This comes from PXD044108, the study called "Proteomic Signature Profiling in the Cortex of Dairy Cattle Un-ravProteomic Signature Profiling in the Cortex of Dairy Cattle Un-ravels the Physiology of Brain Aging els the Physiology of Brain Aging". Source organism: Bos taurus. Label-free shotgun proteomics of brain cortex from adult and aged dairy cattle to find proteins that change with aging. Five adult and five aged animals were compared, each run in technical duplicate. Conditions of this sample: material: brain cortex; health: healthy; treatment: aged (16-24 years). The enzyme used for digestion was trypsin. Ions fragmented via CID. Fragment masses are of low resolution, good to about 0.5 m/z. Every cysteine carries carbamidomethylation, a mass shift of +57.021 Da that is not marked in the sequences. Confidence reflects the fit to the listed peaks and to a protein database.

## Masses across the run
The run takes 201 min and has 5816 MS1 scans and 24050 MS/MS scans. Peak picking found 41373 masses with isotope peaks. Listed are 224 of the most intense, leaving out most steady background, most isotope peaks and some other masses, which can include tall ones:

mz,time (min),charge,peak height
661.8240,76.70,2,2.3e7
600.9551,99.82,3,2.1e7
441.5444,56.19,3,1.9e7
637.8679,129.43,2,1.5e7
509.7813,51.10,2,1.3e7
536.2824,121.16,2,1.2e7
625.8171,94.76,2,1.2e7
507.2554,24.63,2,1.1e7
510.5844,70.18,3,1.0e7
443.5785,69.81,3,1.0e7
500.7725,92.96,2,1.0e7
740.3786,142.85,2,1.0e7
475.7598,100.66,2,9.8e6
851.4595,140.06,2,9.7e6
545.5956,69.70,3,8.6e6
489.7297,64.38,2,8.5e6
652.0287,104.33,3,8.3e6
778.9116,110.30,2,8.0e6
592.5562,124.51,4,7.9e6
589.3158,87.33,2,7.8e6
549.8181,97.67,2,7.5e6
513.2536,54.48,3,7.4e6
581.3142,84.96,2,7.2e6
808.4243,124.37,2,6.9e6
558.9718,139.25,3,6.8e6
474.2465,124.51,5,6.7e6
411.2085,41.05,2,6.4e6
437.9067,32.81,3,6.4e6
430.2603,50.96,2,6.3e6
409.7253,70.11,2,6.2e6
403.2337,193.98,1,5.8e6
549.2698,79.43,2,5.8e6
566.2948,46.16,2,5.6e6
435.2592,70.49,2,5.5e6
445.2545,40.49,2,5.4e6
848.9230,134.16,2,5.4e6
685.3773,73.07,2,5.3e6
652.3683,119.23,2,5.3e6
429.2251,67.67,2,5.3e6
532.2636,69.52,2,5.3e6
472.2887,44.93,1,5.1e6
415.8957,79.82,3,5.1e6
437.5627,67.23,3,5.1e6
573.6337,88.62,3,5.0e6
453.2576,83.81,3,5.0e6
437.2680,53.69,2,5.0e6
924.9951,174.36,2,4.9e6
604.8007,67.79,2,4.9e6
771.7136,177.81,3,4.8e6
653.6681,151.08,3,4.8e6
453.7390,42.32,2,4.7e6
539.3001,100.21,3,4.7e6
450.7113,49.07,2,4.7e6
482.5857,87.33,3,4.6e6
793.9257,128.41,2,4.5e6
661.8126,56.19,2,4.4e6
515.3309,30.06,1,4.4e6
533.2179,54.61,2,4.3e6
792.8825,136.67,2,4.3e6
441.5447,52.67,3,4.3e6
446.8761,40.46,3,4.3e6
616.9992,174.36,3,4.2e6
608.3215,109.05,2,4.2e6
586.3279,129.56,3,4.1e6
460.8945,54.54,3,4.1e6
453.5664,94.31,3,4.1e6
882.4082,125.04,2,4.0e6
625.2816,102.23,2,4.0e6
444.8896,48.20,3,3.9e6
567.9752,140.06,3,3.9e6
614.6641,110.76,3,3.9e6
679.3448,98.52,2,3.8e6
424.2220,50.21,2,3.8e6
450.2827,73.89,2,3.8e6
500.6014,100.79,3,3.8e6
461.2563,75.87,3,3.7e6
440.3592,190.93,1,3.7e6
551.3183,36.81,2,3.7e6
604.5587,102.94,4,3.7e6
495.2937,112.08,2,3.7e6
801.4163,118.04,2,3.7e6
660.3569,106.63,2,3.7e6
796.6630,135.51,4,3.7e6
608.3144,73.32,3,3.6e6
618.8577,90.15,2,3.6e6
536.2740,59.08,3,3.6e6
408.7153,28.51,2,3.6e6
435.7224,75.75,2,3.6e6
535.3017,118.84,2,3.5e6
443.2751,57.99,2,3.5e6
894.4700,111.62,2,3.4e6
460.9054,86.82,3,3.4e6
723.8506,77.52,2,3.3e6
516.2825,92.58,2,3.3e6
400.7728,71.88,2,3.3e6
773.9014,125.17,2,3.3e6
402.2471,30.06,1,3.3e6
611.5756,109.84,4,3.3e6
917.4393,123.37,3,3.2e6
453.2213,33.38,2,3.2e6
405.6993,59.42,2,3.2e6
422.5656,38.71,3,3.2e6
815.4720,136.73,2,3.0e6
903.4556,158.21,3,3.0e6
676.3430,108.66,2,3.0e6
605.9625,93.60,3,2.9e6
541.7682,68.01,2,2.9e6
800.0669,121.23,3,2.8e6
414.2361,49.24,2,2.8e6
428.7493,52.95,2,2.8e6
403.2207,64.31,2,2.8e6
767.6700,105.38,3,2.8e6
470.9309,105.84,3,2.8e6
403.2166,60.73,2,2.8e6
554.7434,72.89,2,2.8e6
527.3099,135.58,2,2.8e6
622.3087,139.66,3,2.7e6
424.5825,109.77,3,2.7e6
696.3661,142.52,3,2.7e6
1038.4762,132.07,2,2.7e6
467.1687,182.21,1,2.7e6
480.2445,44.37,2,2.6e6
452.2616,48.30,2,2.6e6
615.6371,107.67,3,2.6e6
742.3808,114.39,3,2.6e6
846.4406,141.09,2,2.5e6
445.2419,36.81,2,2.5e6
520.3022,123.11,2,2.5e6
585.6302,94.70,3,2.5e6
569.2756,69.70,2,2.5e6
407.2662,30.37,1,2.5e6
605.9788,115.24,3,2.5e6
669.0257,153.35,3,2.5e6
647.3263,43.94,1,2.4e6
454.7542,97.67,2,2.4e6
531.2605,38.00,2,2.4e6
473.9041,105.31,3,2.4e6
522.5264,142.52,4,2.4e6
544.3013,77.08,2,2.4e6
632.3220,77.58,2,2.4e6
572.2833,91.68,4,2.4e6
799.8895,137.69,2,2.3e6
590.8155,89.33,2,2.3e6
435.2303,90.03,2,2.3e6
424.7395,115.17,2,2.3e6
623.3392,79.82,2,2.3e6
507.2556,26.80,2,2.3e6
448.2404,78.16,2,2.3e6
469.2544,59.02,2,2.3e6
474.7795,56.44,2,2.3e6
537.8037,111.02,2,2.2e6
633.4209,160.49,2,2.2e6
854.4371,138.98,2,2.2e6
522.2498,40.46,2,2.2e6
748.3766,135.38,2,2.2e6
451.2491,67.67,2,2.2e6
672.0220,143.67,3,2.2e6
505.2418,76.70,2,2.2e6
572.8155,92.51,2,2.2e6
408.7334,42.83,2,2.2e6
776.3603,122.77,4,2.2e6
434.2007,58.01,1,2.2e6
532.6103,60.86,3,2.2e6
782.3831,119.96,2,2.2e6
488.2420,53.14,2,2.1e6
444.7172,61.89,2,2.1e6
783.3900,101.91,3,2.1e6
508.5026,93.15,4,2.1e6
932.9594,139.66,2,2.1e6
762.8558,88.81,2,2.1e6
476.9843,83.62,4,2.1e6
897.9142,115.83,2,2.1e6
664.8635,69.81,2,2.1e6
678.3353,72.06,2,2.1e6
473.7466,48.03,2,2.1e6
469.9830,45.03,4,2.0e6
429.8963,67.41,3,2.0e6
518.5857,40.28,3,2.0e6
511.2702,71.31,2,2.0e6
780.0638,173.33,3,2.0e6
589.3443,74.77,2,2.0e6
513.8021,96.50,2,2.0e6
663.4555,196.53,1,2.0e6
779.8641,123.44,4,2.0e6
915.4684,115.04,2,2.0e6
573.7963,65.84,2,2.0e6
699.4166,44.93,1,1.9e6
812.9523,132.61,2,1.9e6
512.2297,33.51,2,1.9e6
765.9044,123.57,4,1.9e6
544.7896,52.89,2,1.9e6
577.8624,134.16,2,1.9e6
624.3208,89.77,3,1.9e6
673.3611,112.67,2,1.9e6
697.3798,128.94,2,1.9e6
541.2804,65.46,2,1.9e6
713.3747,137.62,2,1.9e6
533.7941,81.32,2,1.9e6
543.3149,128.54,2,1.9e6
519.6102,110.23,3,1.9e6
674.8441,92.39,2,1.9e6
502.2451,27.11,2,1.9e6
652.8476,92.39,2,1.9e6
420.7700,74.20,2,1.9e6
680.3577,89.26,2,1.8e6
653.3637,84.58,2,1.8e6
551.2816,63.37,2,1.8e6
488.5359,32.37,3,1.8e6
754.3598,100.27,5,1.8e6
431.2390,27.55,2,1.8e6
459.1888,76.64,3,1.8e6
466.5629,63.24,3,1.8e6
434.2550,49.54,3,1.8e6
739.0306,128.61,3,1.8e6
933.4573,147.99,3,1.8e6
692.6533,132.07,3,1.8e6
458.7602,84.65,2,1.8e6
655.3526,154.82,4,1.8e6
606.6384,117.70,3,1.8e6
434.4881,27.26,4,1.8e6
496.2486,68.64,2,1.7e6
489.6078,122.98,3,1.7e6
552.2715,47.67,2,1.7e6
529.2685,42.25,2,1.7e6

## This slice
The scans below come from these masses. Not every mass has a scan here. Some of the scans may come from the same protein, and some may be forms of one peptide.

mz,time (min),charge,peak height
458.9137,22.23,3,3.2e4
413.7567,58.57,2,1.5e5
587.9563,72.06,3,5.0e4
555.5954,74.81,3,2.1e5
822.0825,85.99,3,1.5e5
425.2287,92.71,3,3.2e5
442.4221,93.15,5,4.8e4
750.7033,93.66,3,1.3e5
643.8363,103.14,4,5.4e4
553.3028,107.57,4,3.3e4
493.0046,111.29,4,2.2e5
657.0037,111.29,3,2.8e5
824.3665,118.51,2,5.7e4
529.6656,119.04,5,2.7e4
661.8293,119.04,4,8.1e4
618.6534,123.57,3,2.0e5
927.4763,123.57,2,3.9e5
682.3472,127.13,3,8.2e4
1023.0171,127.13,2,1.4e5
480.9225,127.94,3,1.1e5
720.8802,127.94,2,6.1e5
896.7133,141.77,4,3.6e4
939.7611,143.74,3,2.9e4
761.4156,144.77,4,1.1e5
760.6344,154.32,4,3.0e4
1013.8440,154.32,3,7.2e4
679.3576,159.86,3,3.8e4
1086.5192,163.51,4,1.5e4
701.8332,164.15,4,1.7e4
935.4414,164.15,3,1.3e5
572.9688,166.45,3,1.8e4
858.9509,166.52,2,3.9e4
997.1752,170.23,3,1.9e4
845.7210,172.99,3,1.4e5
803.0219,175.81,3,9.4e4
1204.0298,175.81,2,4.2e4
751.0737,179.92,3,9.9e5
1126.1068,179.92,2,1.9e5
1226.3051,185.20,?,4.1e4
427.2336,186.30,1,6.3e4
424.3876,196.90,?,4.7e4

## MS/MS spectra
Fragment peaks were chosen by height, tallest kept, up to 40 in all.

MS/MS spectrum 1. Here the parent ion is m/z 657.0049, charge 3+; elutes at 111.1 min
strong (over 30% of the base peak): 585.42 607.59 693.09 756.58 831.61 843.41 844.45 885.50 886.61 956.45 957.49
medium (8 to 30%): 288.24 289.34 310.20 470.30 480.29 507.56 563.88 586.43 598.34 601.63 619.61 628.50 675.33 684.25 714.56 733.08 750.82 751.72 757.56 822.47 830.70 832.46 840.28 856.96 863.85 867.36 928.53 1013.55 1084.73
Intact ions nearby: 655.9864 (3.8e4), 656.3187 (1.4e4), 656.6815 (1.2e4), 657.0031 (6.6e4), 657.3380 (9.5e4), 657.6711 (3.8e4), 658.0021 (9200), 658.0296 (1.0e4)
Match: TRPDDEELKELYGLYK (99%)
Source protein: Acyl-CoA-binding domain-containing protein 7 (ACBD7, Q3SZF0)
Interpreted peaks:
m/z 310.20: y2
m/z 480.29: y4
m/z 756.58: y6
m/z 885.50: y7
m/z 1013.55: y8
m/z 507.56: y8(2+)
m/z 563.88: y9(2+)
m/z 628.50: y10(2+)
m/z 693.09: y11(2+)
m/z 750.82: y12(2+)
m/z 470.30: b4
m/z 585.42: b5
m/z 843.41: b7
m/z 956.45: b8
m/z 607.59: b10(2+)
m/z 830.70: b14(2+)
m/z 619.61: y10-H2O(2+)
m/z 598.34: b10-H2O(2+)
m/z 586.43: b5 isotope
m/z 757.56: y6 isotope
m/z 844.45: b7 isotope
m/z 886.61: y7 isotope
m/z 957.49: b8 isotope

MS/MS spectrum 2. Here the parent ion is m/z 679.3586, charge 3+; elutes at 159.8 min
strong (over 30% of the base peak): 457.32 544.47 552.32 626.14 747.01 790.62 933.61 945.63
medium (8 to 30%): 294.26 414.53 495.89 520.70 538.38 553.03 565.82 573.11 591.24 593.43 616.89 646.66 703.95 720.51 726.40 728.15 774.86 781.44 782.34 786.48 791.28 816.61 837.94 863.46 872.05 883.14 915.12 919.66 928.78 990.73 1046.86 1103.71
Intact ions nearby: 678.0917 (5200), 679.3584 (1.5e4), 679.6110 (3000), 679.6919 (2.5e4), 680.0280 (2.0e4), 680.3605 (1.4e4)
Match: YRLPYPEAIFEISYFK (99%)
Source protein: NAD-dependent protein deacetylase sirtuin-2 (SIRT2, F6QK60)
Interpreted peaks:
m/z 294.26: y2
m/z 457.32: y3
m/z 544.47: y4
m/z 786.48: y6
m/z 933.61: y7
m/z 1046.86: y8
m/z 919.66: b7
m/z 990.73: b8
m/z 495.89: b8(2+)
m/z 1103.71: b9
m/z 552.32: b9(2+)
m/z 626.14: b10(2+)
m/z 747.01: b12(2+)
m/z 872.05: b14(2+)
m/z 945.63: b15(2+)
m/z 790.62: b6 or b13(2+)

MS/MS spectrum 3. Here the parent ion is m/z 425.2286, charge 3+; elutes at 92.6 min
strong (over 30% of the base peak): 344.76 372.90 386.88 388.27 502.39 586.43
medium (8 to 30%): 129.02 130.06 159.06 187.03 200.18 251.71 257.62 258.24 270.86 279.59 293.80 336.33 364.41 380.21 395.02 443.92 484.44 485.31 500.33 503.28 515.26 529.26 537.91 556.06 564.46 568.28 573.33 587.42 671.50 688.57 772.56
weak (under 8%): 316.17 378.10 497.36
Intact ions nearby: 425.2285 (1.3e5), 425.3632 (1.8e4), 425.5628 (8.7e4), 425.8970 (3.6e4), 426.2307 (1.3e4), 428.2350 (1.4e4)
Match: AKWEAWNLQK (99%)
Source protein: Acyl-CoA-binding domain-containing protein 7 (ACBD7, Q3SZF0)
Interpreted peaks:
m/z 388.27: y3
m/z 502.39: y4
m/z 251.71: y4(2+)
m/z 688.57: y5
m/z 344.76: y5(2+)
m/z 380.21: y6(2+)
m/z 537.91: y8(2+)
m/z 200.18: b2
m/z 515.26: b4
m/z 586.43: b5
m/z 293.80: b5(2+)
m/z 772.56: b6
m/z 386.88: b6(2+)
m/z 443.92: b7(2+)
m/z 500.33: b8(2+)
m/z 564.46: b9(2+)
m/z 497.36: b4-H2O
m/z 258.24: y2-NH3 or b4(2+)
m/z 159.06: immonium W
m/z 503.28: y4 isotope
m/z 587.42: b5 isotope

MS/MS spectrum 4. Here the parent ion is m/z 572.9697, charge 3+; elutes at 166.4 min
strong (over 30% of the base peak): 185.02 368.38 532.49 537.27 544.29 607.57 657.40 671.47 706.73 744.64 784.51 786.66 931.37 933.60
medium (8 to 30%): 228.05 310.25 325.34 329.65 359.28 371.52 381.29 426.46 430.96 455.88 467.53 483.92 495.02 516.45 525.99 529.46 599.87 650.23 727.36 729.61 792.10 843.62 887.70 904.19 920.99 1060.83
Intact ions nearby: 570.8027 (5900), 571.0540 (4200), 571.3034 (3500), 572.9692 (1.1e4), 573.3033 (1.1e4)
Compared with scan 2, this peptide measures about 319.17 Da lighter. Recurring here: that scan's y4 and y7. Shifted by that mass: that scan's b8 to 671.47 (b6 here), b9 to 784.51 (b7 here).
Match: LPYPEAIFEISYFK (90%)
Source protein: NAD-dependent protein deacetylase sirtuin-2 (SIRT2, F6QK60)
Interpreted peaks:
m/z 544.29: y4
m/z 657.40: y5
m/z 933.60: y7
m/z 467.53: y7(2+)
m/z 671.47: b6
m/z 784.51: b7
m/z 931.37: b8
m/z 1060.83: b9

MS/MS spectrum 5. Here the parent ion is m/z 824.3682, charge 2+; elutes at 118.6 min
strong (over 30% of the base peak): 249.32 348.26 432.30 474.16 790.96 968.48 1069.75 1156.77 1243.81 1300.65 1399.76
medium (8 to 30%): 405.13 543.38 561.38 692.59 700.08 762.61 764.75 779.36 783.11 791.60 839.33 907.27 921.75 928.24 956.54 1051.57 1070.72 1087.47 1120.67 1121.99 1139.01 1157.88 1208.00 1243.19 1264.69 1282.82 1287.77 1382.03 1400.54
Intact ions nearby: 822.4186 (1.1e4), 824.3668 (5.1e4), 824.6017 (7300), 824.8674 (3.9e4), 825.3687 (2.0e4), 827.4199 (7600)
Match: [Gln->pyro-Glu]-QHVGSSTEFMEAWR (99%)
Source protein: Calretinin (CALB2, Q3ZBY3)
Interpreted peaks:
m/z 432.30: y3
m/z 692.59: y5
m/z 839.33: y6
m/z 968.48: y7
m/z 1069.75: y8
m/z 1156.77: y9
m/z 1243.81: y10
m/z 1300.65: y11
m/z 1399.76: y12
m/z 249.32: b2
m/z 348.26: b3
m/z 405.13: b4
m/z 956.54: b9
m/z 1087.47: b10
m/z 1287.77: b12
m/z 543.38: y4-H2O
m/z 1051.57: y8-H2O
m/z 1282.82: y11-H2O
m/z 474.16: b5-H2O
m/z 791.60: b8-H2O
m/z 561.38: y4 or b6-H2O
m/z 1070.72: y8 isotope
m/z 1157.88: y9 isotope

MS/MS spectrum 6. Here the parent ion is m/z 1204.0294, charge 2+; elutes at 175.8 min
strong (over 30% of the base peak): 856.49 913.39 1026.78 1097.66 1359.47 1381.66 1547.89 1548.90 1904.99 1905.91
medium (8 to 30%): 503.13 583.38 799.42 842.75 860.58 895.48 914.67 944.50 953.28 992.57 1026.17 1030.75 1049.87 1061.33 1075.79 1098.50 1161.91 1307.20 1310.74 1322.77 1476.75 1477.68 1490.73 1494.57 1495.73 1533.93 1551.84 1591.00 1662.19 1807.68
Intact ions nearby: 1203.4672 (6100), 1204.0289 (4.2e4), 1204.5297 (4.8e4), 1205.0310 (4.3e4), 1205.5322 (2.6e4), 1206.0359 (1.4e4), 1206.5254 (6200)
Match: TGQTDPFLGMMMALGGGMDFDSK (99%)
Source protein: NAD-dependent protein deacetylase sirtuin-2 (SIRT2, F6QK60)
Interpreted peaks:
m/z 799.42: y7
m/z 856.49: y8
m/z 913.39: y9
m/z 1026.78: y10
m/z 1097.66: y11
m/z 1359.47: y13
m/z 1490.73: y14
m/z 1547.89: y15
m/z 1807.68: y17
m/z 1904.99: y18
m/z 953.28: y18(2+)
m/z 1061.33: y20(2+)
m/z 503.13: b5
m/z 860.58: b8
m/z 1310.74: b12
m/z 1381.66: b13
m/z 1494.57: b14
m/z 1551.84: b15
m/z 583.38: b6-NH3
m/z 1030.75: b10-H2O
m/z 1476.75: b14-H2O
m/z 1477.68: b14-NH3
m/z 1533.93: b15-H2O
m/z 1591.00: b16-H2O
m/z 895.48: y9-H2O or y17-H2O(2+)
m/z 1098.50: y11 isotope
m/z 1495.73: b14 isotope
m/z 1548.90: y15 isotope
m/z 1905.91: y18 isotope

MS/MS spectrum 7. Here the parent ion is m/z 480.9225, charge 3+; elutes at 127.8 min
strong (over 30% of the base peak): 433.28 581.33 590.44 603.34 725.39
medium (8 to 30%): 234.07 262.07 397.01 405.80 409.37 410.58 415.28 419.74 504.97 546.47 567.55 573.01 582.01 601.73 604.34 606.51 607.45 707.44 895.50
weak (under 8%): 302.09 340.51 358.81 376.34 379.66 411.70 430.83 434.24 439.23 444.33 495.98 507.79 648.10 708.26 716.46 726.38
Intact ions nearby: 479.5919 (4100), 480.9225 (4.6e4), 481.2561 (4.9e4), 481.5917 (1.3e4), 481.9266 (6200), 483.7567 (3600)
Match: NFFSQTLGLGTQK (99%)
Source protein: NAD-dependent protein deacetylase sirtuin-2 (SIRT2, F6QK60)
Interpreted peaks:
m/z 376.34: y3
m/z 433.28: y4
m/z 546.47: y5
m/z 603.34: y6
m/z 302.09: y6(2+)
m/z 716.46: y7
m/z 358.81: y7(2+)
m/z 590.44: y11(2+)
m/z 262.07: b2
m/z 725.39: b6
m/z 419.74: b7(2+)
m/z 895.50: b8
m/z 504.97: b9(2+)
m/z 648.10: b12(2+)
m/z 415.28: y4-H2O
m/z 507.79: y10-H2O(2+)
m/z 581.33: y11-H2O(2+)
m/z 707.44: b6-H2O
m/z 439.23: b8-H2O(2+)
m/z 234.07: a2
m/z 409.37: y8(2+) or b3
m/z 434.24: y4 isotope
m/z 604.34: y6 isotope
m/z 708.26: b6-H2O isotope
m/z 726.38: b6 isotope

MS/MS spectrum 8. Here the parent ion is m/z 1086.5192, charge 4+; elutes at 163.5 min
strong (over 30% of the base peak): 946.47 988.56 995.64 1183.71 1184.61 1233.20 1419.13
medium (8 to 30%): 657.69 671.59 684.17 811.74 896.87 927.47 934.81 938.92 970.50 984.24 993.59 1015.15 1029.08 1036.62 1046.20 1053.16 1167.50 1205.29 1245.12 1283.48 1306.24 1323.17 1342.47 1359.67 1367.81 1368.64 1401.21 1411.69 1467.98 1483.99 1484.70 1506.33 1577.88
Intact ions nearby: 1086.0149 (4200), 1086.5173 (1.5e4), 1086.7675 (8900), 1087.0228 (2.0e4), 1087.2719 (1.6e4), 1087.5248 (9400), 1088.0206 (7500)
Match: QIADFMASTSHAVFPTSSMNFSMMTPINDLHTADSLNLAK isolated at M+1 (40%) / QIADFMASTSHAVFPTSSMN[Deamidated]FSMMTPINDLHTADSLNLAK (20%) / QIADFMASTSHAVFPTSSMNFSMMTPINDLHTADSLN[Deamidated]LAK (10%) / QIADFMASTSHAVFPTSSMNFSMMTPIN[Deamidated]DLHTADSLNLAK (10%)
Source protein: Adducin 2 (ADD2, F1MXA4)
Interpreted peaks for the first candidate:
m/z 1411.69: y13
m/z 811.74: y15(2+)
m/z 927.47: y17(2+)
m/z 1036.62: y19(2+)
m/z 1167.50: y21(2+)
m/z 1419.13: y26(2+)
m/z 946.47: y26(3+)
m/z 1367.81: y38(3+)
m/z 1359.67: b13
m/z 1245.12: b23(2+)

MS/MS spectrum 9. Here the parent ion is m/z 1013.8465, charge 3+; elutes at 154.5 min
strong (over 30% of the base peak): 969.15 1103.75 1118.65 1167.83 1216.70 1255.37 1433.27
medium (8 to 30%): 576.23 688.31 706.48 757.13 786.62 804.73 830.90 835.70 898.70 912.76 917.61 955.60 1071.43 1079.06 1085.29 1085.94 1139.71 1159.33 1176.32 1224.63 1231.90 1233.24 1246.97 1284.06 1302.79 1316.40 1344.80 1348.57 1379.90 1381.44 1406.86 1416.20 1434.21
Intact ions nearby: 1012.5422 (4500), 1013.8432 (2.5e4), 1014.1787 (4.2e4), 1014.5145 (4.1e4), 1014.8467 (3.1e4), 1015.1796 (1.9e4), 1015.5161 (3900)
Match: QVYMALPQGDKVQAMYIWIDGTGEGLR (99%)
Source protein: Glutamine synthetase (GLUL, P15103)
Interpreted peaks:
m/z 804.73: y8
m/z 917.61: y9
m/z 1216.70: y11
m/z 1379.90: y12
m/z 1167.83: y21(2+)
m/z 1406.86: y25(2+)
m/z 706.48: b6
m/z 1231.90: b11
m/z 912.76: b16(2+)
m/z 1118.65: b19(2+)
m/z 1176.32: b20(2+)
m/z 1255.37: b22(2+)
m/z 1284.06: b23(2+)
m/z 1348.57: b24(2+)
m/z 1433.27: b26(2+)
m/z 1316.40: y24-H2O(2+)
m/z 786.62: b7-NH3 or y8-H2O
m/z 969.15: y17(2+) or b17(2+)
m/z 1103.75: y10 or b10

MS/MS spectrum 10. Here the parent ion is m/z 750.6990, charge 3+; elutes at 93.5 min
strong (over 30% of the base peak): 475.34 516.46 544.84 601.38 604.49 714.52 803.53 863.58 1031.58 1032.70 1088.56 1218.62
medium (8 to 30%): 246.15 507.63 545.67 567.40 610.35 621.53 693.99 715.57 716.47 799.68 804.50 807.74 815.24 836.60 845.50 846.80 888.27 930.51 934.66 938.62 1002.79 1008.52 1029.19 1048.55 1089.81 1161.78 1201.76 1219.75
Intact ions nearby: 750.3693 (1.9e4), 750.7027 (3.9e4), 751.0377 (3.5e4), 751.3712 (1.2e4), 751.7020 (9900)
Match: AYKEELEGQLGPMAQETQAR isolated at M+1 (65%) / AYKEELEGQ[Deamidated]LGPMAQETQAR (20%)
A deamidated peptide is hard to tell from a heavier isotope of the unmodified one.
Source protein: Apolipoprotein E (APOE, Q03247)
Interpreted peaks for the first candidate:
m/z 246.15: y2
m/z 475.34: y4
m/z 604.49: y5
m/z 803.53: y7
m/z 934.66: y8
m/z 1031.58: y9
m/z 516.46: y9(2+)
m/z 1088.56: y10
m/z 544.84: y10(2+)
m/z 1201.76: y11
m/z 601.38: y11(2+)
m/z 693.99: y13(2+)
m/z 815.24: y15(2+)
m/z 621.53: b5
m/z 863.58: b7
m/z 1048.55: b9
m/z 1161.78: b10
m/z 1218.62: b11
m/z 888.27: b16(2+)
m/z 938.62: b17(2+)
m/z 1002.79: b18(2+)
m/z 845.50: b7-H2O
m/z 1029.19: b19-H2O(2+)
m/z 804.50: y7 isotope
m/z 1032.70: y9 isotope
m/z 1219.75: b11 isotope

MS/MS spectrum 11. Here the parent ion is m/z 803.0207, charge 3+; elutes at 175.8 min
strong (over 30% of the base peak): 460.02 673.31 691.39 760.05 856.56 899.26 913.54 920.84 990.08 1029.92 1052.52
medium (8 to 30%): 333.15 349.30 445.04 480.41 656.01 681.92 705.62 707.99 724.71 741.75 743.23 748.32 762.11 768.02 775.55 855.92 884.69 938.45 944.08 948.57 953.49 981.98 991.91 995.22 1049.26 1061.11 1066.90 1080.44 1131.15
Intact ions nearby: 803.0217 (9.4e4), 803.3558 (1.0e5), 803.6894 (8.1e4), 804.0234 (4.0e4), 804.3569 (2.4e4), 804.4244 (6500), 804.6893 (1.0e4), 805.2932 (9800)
Same neutral mass as scan 6, at another charge and at about the same time. Recurring here: scan 6's y8, y9 and y20(2+).
Match: TGQTDPFLGMMMALGGGMDFDSK (60%)
Source protein: NAD-dependent protein deacetylase sirtuin-2 (SIRT2, F6QK60), if the peptide is right
Interpreted peaks:
m/z 349.30: y3
m/z 856.56: y8
m/z 913.54: y9
m/z 1061.11: y20(2+)
m/z 656.01: b12(2+)
m/z 691.39: b13(2+)
m/z 748.32: b14(2+)
m/z 899.26: b18(2+)
m/z 1029.92: b20(2+)
m/z 1131.15: b22(2+)
m/z 944.08: y18-H2O(2+)

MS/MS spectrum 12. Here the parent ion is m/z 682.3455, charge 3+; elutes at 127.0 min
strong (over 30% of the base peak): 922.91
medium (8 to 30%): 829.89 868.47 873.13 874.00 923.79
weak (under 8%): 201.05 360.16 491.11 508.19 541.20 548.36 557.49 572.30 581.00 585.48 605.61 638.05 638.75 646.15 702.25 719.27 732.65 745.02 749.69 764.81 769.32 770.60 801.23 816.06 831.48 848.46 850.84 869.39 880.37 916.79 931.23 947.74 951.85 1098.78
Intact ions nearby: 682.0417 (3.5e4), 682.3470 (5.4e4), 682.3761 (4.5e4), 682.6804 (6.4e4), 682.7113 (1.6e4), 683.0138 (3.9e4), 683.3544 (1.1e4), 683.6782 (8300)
Match: [Gln->pyro-Glu]-QKGPDFLVTEVENGGSLGSK (90%)
Source protein: Pyruvate kinase (PKM, A0AAA9RXQ2)
Interpreted peaks:
m/z 548.36: y6
m/z 719.27: y8
m/z 848.46: y9
m/z 638.75: y13(2+)
m/z 868.47: b8
m/z 831.48: y9-NH3
m/z 869.39: b8 isotope

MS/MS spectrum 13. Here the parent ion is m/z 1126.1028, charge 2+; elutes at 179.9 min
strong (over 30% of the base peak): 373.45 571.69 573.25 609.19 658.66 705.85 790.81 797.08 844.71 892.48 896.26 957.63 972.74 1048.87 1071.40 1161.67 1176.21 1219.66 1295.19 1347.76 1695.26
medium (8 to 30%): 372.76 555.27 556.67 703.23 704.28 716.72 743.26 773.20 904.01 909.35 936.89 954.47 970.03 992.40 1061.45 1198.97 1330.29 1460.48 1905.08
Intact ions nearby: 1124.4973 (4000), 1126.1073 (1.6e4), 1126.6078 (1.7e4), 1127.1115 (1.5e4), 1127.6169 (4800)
Match: [Acetyl]-SDQALSFLKDFLAGGVAAAISK (99%)
Source protein: ADP/ATP translocase 1 (SLC25A4, P02722)
Interpreted peaks:
m/z 716.72: y8
m/z 844.71: y10
m/z 957.63: y11
m/z 1219.66: y13
m/z 1347.76: y14
m/z 1695.26: y17
m/z 373.45: b3
m/z 797.08: b15(2+)
m/z 1905.08: b19

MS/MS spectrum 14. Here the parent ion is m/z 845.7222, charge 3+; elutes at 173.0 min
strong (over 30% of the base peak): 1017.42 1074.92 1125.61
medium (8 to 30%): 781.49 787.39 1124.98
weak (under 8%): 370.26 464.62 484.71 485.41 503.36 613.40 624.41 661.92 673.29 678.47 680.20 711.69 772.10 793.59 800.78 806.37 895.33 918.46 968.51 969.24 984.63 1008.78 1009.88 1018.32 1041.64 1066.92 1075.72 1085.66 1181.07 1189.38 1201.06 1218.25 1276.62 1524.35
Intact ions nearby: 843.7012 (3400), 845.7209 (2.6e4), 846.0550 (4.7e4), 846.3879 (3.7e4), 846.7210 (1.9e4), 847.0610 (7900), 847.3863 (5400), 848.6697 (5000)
Relative to scan 6, the neutral mass is about 128.10 Da heavier. Recurring here: that scan's b5. Shifted by that mass, divided by the ion's charge: scan 6's y9 to 1041.64 (y10 here), y18(2+) to 1017.42 (y19(2+) here), y20(2+) to 1124.98 (y21(2+) here).
Match: TGQTDPFLGMMMALGGGMDFDSKK (99%)
Source protein: NAD-dependent protein deacetylase sirtuin-2 (SIRT2, F6QK60)
Interpreted peaks:
m/z 1041.64: y10
m/z 895.33: y17(2+)
m/z 1017.42: y19(2+)
m/z 678.47: y19(3+)
m/z 1074.92: y20(2+)
m/z 1124.98: y21(2+)
m/z 1189.38: y22(2+)
m/z 503.36: b5
m/z 787.39: y22-H2O(3+) or y22-NH3(3+)

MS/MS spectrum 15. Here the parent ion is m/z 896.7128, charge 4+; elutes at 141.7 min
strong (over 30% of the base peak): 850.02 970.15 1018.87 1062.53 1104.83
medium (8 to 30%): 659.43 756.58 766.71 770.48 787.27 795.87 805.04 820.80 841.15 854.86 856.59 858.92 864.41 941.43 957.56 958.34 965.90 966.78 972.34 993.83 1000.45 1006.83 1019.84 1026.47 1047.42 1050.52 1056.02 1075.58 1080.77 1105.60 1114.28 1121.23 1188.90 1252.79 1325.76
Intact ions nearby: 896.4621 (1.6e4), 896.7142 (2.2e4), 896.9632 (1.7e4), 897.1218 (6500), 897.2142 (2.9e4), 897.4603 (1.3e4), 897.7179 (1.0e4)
Match: LGTEEFPLINQTFYPN[Deamidated]HKEMLSSTTYPVVVK (65%) / LGTEEFPLINQTFYPNHKEMLSSTTYPVVVK isolated at M+1 (10%)
A deamidated peptide is hard to tell from a heavier isotope of the unmodified one.
Source protein: Synapsin-1 (SYN1, P17599), if the peptide is right
Interpreted peaks for the first candidate:
m/z 965.90: y17(2+)
m/z 1121.23: y19(2+)
m/z 970.15: y25(3+)
m/z 1018.87: y26(3+)
m/z 1104.83: y28(3+)
m/z 1000.45: b9
m/z 1252.79: b21(2+)
m/z 1080.77: b28(3+) or y10

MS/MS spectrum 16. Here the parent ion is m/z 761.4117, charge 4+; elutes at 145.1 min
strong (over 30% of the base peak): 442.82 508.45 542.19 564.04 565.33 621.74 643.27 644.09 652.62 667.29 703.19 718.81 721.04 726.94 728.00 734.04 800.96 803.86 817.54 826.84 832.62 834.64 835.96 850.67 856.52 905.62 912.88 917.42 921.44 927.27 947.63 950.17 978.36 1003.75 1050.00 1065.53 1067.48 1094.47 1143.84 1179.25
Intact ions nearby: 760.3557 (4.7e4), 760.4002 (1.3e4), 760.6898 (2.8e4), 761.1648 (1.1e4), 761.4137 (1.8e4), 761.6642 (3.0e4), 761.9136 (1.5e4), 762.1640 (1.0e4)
Match: unknown

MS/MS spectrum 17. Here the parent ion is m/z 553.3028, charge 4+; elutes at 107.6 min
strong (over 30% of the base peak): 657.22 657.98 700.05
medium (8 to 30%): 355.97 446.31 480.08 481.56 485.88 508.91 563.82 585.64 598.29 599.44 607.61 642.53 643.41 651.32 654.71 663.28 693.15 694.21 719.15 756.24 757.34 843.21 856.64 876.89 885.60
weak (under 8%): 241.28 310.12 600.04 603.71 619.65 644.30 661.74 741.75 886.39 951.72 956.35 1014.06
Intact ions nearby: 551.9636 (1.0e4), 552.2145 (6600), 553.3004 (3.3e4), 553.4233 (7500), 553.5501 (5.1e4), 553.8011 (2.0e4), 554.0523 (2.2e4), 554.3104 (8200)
Relative to scan 1, this peptide measures about 241.19 Da heavier. Shared peaks include scan 1's y2, y4, y6, y9(2+) and y11(2+).
Match: LKTRPDDEELKELYGLYK (90%)
Source protein: Acyl-CoA-binding domain-containing protein 7 (ACBD7, Q3SZF0)
Interpreted peaks:
m/z 310.12: y2
m/z 480.08: y4
m/z 643.41: y5
m/z 756.24: y6
m/z 563.82: y9(2+)
m/z 693.15: y11(2+)
m/z 856.64: y14(2+)
m/z 657.22: y16(3+)
m/z 700.05: y17(3+)
m/z 599.44: b10(2+)
m/z 663.28: b11(2+)
m/z 485.88: b12(3+)
m/z 885.60: y7 or b15-H2O(2+)

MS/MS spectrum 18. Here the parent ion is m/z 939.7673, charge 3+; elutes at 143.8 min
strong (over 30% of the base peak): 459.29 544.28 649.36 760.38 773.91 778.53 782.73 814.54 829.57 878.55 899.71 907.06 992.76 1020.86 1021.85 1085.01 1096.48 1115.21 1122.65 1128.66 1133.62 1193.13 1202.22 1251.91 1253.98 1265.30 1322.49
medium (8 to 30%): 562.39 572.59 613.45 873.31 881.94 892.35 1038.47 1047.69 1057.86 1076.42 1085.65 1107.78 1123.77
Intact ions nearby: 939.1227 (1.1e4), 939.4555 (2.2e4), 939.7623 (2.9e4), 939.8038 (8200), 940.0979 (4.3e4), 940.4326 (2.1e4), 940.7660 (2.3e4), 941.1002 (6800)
Match: GREADMPDEVNIDELLELESEEER (90%)
Source protein: Protein phosphatase 1 regulatory subunit 14 (PPP1R14A, E1BE60)
Interpreted peaks:
m/z 562.39: y4
m/z 649.36: y5
m/z 778.53: y6
m/z 1133.62: y9
m/z 899.71: b16(2+)
m/z 1020.86: b18(2+)
m/z 1085.01: b19(2+)
m/z 1128.66: b20(2+)
m/z 1193.13: b21(2+)
m/z 1322.49: b23(2+)
m/z 1076.42: b19-H2O(2+)

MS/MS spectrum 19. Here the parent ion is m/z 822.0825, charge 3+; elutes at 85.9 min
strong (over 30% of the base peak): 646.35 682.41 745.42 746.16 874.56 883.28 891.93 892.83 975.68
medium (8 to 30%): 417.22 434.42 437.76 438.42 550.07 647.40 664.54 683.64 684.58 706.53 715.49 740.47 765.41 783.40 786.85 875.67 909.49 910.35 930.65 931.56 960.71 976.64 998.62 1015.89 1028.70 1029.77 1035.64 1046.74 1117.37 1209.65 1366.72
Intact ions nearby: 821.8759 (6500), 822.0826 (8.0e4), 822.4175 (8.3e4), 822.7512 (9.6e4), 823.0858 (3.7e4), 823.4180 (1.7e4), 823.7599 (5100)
Match: LPSPTSVPQQPASQATPMTQGQGR (90%)
Source protein: Synapsin-1 (SYN1, P17599)
Interpreted peaks:
m/z 417.22: y4
m/z 646.35: y6
m/z 874.56: y8
m/z 437.76: y8(2+)
m/z 975.68: y9
m/z 715.49: y14(2+)
m/z 891.93: y17(2+)
m/z 682.41: b7
m/z 1035.64: b10
m/z 745.42: b15(2+)
m/z 960.71: b19(2+)
m/z 1117.37: b22(2+)
m/z 706.53: y14-H2O(2+)
m/z 647.40: y6 isotope
m/z 875.67: y8 isotope
m/z 976.64: y9 isotope

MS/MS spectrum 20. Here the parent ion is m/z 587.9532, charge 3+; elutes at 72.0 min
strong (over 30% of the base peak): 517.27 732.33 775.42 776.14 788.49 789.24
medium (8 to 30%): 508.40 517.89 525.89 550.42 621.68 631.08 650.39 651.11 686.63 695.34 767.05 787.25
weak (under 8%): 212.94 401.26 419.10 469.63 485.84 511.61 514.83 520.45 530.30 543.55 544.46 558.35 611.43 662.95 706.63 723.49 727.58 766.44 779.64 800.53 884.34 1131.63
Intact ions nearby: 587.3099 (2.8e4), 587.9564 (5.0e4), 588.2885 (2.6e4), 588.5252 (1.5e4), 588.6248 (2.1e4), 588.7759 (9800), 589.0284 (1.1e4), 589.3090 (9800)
Match: LVCEEPPHELPQEGK (99%)
Source protein: cGMP-dependent 3',5'-cyclic phosphodiesterase (PDE2A, P14099)
Interpreted peaks:
m/z 558.35: y5
m/z 800.53: y7
m/z 517.89: y9(2+)
m/z 1131.63: y10
m/z 695.34: y12(2+)
m/z 775.42: y13(2+)
m/z 517.27: y13(3+)
m/z 550.42: y14(3+)
m/z 212.94: b2
m/z 651.11: b11(2+)
m/z 621.68: y11-H2O(2+)
m/z 766.44: y13-H2O(2+)
m/z 631.08: b5 or y11(2+)
m/z 686.63: y12-H2O(2+) or y12-NH3(2+)

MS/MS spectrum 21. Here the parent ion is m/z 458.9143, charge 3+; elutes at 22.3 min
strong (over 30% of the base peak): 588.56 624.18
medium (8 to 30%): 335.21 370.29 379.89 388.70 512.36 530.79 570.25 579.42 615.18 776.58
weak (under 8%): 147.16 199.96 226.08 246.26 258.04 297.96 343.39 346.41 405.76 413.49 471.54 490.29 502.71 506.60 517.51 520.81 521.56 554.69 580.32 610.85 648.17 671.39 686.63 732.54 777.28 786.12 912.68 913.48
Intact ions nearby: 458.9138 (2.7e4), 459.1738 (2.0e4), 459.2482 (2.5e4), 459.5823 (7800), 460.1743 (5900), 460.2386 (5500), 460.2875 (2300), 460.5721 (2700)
Match: KADGVKPQTN[Deamidated]STK (85%) / KADGVKPQ[Deamidated]TNSTK (15%)
Localization is not certain.
Source protein: Calcium/calmodulin-dependent protein kinase type II subunit beta (CAMK2B, Q3MHJ9)
Interpreted peaks for the first candidate:
m/z 147.16: y1
m/z 335.21: y3
m/z 776.58: y7
m/z 388.70: y7(2+)
m/z 530.79: y10(2+)
m/z 588.56: y11(2+)
m/z 624.18: y12(2+)
m/z 471.54: b5
m/z 520.81: b10(2+)
m/z 379.89: y7-H2O(2+)
m/z 579.42: y11-H2O(2+)
m/z 615.18: b12(2+) or y12-H2O(2+)

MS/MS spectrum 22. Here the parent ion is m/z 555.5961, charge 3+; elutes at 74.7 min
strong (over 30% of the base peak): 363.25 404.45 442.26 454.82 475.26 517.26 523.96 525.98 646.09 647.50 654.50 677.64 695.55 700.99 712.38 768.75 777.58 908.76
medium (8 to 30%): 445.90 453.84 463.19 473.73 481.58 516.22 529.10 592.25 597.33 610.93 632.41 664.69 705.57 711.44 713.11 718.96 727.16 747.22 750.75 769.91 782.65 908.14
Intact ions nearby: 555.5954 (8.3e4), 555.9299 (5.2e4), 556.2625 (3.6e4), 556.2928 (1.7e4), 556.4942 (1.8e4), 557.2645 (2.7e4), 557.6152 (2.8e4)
Match: EVESMGAHLNAYSTR (99%)
Source protein: Cytochrome b-c1 complex subunit 1, mitochondrial (UQCRC1, P31800)
Interpreted peaks:
m/z 363.25: y3
m/z 597.33: y5
m/z 711.44: y6
m/z 481.58: y8(2+)
m/z 517.26: y9(2+)
m/z 610.93: y11(2+)
m/z 654.50: y12(2+)
m/z 718.96: y13(2+)
m/z 768.75: y14(2+)
m/z 695.55: b13(2+)

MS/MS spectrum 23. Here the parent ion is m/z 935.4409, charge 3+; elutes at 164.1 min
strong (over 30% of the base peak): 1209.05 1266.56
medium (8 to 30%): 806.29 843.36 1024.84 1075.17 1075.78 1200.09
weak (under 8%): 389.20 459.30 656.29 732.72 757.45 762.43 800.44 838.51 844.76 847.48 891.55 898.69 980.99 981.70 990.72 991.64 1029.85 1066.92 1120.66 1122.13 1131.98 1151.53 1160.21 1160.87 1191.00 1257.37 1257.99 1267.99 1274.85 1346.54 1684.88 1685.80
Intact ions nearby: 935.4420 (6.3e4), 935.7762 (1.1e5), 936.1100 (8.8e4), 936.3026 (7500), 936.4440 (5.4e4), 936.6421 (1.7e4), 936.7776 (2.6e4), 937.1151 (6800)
Match: ICDPGLTSFEPEALGNLVEGMDFHR (99%)
Source protein: Calcium/calmodulin-dependent protein kinase type II subunit beta (CAMK2B, Q3MHJ9)
Interpreted peaks:
m/z 459.30: y3
m/z 762.43: y6
m/z 891.55: y7
m/z 1274.85: y11
m/z 1684.88: y15
m/z 843.36: y15(2+)
m/z 980.99: y17(2+)
m/z 1024.84: y18(2+)
m/z 1075.17: y19(2+)
m/z 1131.98: y20(2+)
m/z 1160.21: y21(2+)
m/z 1209.05: y22(2+)
m/z 806.29: y22(3+)
m/z 1266.56: y23(2+)
m/z 389.20: b3
m/z 656.29: b6
m/z 757.45: b7
m/z 1120.66: b10
m/z 898.69: y16-H2O(2+)
m/z 1257.37: y23-H2O(2+)
m/z 1685.80: y15 isotope

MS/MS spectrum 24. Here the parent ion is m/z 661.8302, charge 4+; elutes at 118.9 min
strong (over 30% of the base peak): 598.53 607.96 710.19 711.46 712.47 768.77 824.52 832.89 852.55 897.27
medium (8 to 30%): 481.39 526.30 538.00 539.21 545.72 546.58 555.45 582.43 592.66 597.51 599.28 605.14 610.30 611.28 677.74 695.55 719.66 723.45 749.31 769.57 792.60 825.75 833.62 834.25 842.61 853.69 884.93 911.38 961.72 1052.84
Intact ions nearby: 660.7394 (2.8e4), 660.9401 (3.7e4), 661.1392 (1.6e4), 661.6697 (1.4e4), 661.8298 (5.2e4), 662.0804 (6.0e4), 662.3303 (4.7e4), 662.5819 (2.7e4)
Against scan 22, the neutral mass is about 979.53 Da heavier. Recurring here: scan 22's y5, y6, y8(2+) and y14(2+).
Match: NRPGNALEKEVESMGAHLNAYSTR (99%)
Source protein: Cytochrome b-c1 complex subunit 1, mitochondrial (UQCRC1, P31800)
Interpreted peaks:
m/z 526.30: y4
m/z 597.51: y5
m/z 711.46: y6
m/z 824.52: y7
m/z 481.39: y8(2+)
m/z 768.77: y14(2+)
m/z 832.89: y15(2+)
m/z 897.27: y16(2+)
m/z 598.53: y16(3+)
m/z 610.30: b6
m/z 723.45: b7
m/z 852.55: b8
m/z 555.45: b10(2+)
m/z 605.14: b11(2+)
m/z 842.61: b16(2+)
m/z 607.96: b17(3+)
m/z 582.43: a6
m/z 961.72: y17(2+) or y8
m/z 712.47: y6 isotope
m/z 853.69: b8 isotope

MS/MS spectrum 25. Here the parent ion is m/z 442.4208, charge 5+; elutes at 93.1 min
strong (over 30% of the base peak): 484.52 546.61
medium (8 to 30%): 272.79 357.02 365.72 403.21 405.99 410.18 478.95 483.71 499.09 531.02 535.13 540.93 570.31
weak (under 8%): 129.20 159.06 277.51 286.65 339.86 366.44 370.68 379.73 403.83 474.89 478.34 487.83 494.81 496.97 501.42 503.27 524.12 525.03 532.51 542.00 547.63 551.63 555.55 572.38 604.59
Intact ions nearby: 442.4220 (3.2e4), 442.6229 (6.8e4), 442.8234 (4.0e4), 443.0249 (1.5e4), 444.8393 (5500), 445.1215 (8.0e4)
Match: unassigned

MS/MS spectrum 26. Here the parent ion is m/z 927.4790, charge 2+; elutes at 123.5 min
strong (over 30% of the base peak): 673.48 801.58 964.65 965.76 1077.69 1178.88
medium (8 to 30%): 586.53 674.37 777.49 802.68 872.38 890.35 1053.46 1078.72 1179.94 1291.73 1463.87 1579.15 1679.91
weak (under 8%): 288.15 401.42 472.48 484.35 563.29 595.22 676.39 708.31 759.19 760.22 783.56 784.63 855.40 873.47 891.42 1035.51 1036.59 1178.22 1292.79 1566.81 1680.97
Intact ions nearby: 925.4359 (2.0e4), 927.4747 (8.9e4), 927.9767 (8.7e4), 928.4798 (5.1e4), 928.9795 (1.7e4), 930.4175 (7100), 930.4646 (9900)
Match: FQDGDLTLYQSNAILR (99%)
Source protein: Glutathione S-transferase P (GSTP1, P28801)
Interpreted peaks:
m/z 288.15: y2
m/z 401.42: y3
m/z 472.48: y4
m/z 586.53: y5
m/z 673.48: y6
m/z 801.58: y7
m/z 964.65: y8
m/z 1077.69: y9
m/z 1178.88: y10
m/z 1291.73: y11
m/z 1463.87: y13
m/z 1579.15: y14
m/z 563.29: b5
m/z 676.39: b6
m/z 777.49: b7
m/z 890.35: b8
m/z 1053.46: b9
m/z 1566.81: b14
m/z 1679.91: b15
m/z 783.56: y7-H2O
m/z 784.63: y7-NH3
m/z 872.38: b8-H2O
m/z 1035.51: b9-H2O
m/z 674.37: y6 isotope
m/z 802.68: y7 isotope
m/z 891.42: b8 isotope
m/z 965.76: y8 isotope
m/z 1078.72: y9 isotope
m/z 1179.94: y10 isotope
m/z 1292.79: y11 isotope
m/z 1680.97: b15 isotope

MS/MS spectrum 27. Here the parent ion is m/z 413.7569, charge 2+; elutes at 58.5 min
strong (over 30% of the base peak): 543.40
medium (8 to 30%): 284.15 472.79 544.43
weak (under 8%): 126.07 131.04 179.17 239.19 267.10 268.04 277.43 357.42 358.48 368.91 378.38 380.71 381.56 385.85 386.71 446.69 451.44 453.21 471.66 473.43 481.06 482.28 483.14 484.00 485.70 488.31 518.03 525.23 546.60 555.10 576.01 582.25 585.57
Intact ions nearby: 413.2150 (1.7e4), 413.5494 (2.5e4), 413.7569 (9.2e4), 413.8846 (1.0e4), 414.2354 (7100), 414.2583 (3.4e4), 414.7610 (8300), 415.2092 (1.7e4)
Match: [Acetyl]-IKADPLK (20%) / [Acetyl]-LKADPLK (20%) / IK[Acetyl]ADPLK (5%)
Source protein: Ia antigen-associated invariant chain (CD74, A0A3Q1MEG8), if the peptide is right
Interpreted peaks for the first candidate:
m/z 357.42: y3
m/z 543.40: y5
m/z 284.15: b2
m/z 525.23: y5-H2O
m/z 267.10: b2-NH3
m/z 544.43: y5 isotope

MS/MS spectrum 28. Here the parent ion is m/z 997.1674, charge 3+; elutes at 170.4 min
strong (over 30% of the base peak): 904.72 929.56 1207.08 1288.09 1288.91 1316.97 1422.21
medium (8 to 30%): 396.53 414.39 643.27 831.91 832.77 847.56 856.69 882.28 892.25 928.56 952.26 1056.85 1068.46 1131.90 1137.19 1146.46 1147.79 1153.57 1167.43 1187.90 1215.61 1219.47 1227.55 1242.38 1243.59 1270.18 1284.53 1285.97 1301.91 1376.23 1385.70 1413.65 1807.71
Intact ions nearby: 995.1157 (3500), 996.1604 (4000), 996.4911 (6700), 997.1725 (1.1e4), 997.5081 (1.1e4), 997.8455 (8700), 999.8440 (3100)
Match: M[Oxidation]LLADQGQSWKEEVVAMQSWLQGPLK isolated at M+1 (15%) / M[Oxidation]LLADQ[Deamidated]GQSWKEEVVAMQSWLQGPLK (10%) / M[Oxidation]LLADQGQ[Deamidated]SWKEEVVAMQSWLQGPLK (5%)
Source protein: Glutathione S-transferase P (GSTP1, P28801), if the peptide is right
Interpreted peaks for the first candidate:
m/z 414.39: y4
m/z 928.56: y8
m/z 1056.85: y9
m/z 1146.46: b10
m/z 1167.43: b20(2+)
m/z 1288.09: b22(2+)
m/z 1316.97: b23(2+)
m/z 1385.70: b12-H2O

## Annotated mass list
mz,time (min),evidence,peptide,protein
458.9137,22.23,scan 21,KADGVKPQTN[Deamidated]STK (site uncertain),CAMK2B
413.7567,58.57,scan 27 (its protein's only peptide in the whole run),[Acetyl]-IKADPLK (only a guess),"CD74, if the peptide is right (rests on one peptide)"
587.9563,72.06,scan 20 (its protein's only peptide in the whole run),LVCEEPPHELPQEGK,PDE2A (rests on one peptide)
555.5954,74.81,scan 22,EVESMGAHLNAYSTR,UQCRC1
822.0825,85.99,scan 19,LPSPTSVPQQPASQATPMTQGQGR,SYN1
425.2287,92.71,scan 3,AKWEAWNLQK,ACBD7
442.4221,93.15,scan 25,not assigned,-
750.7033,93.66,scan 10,AYKEELEGQLGPMAQETQAR isolated at M+1 (uncertain),APOE
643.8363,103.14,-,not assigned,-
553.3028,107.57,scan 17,LKTRPDDEELKELYGLYK,ACBD7
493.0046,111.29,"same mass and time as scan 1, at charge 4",TRPDDEELKELYGLYK,ACBD7
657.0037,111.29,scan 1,TRPDDEELKELYGLYK,ACBD7
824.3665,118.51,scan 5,[Gln->pyro-Glu]-QHVGSSTEFMEAWR,CALB2
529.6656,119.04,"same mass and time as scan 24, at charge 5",NRPGNALEKEVESMGAHLNAYSTR,UQCRC1
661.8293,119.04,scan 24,NRPGNALEKEVESMGAHLNAYSTR,UQCRC1
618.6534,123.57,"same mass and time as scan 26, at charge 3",FQDGDLTLYQSNAILR,GSTP1
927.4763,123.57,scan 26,FQDGDLTLYQSNAILR,GSTP1
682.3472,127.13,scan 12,[Gln->pyro-Glu]-QKGPDFLVTEVENGGSLGSK,PKM
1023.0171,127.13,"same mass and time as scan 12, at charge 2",[Gln->pyro-Glu]-QKGPDFLVTEVENGGSLGSK,PKM
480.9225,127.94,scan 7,NFFSQTLGLGTQK,SIRT2
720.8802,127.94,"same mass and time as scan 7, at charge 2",NFFSQTLGLGTQK,SIRT2
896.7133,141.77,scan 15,LGTEEFPLINQTFYPN[Deamidated]HKEMLSSTTYPVVVK (uncertain),"SYN1, if the peptide is right"
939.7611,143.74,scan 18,GREADMPDEVNIDELLELESEEER,PPP1R14A
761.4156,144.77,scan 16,not assigned,-
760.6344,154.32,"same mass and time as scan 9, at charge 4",QVYMALPQGDKVQAMYIWIDGTGEGLR,GLUL
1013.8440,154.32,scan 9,QVYMALPQGDKVQAMYIWIDGTGEGLR,GLUL
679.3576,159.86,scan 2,YRLPYPEAIFEISYFK,SIRT2
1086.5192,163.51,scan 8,QIADFMASTSHAVFPTSSMNFSMMTPINDLHTADSLNLAK isolated at M+1 (modification uncertain),ADD2
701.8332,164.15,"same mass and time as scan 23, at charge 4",ICDPGLTSFEPEALGNLVEGMDFHR,CAMK2B
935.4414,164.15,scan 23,ICDPGLTSFEPEALGNLVEGMDFHR,CAMK2B
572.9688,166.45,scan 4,LPYPEAIFEISYFK,SIRT2
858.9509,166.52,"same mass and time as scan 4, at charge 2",LPYPEAIFEISYFK,SIRT2
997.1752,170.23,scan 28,M[Oxidation]LLADQGQSWKEEVVAMQSWLQGPLK isolated at M+1 (only a guess),"GSTP1, if the peptide is right"
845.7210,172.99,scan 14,TGQTDPFLGMMMALGGGMDFDSKK,SIRT2
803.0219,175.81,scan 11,TGQTDPFLGMMMALGGGMDFDSK (uncertain),"SIRT2, if the peptide is right"
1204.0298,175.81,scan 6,TGQTDPFLGMMMALGGGMDFDSK,SIRT2
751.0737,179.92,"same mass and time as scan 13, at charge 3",[Acetyl]-SDQALSFLKDFLAGGVAAAISK,SLC25A4
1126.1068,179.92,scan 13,[Acetyl]-SDQALSFLKDFLAGGVAAAISK,SLC25A4
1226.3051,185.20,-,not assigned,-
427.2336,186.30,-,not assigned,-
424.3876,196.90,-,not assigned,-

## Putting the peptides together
- Scans 1, 3 and 17: 3 peptides of Acyl-CoA-binding domain-containing protein 7 (ACBD7, Q3SZF0). These scans cover residues 17-34 and 55-64 of its 88 residues.
- Scans 2, 4, 6, 7 and 14: 5 peptides of NAD-dependent protein deacetylase sirtuin-2 (SIRT2, F6QK60). These scans cover residues 110-122, 177-192 and 357-380 of its 457 residues. Scan 11 may belong here too.
- Scans 21 and 23: 2 peptides of Calcium/calmodulin-dependent protein kinase type II subunit beta (CAMK2B, Q3MHJ9). These scans cover residues 348-360 and 436-460 of its 542 residues.
- Scans 22 and 24: 2 peptides of Cytochrome b-c1 complex subunit 1, mitochondrial (UQCRC1, P31800). These scans cover residues 103-126 of its 480 residues.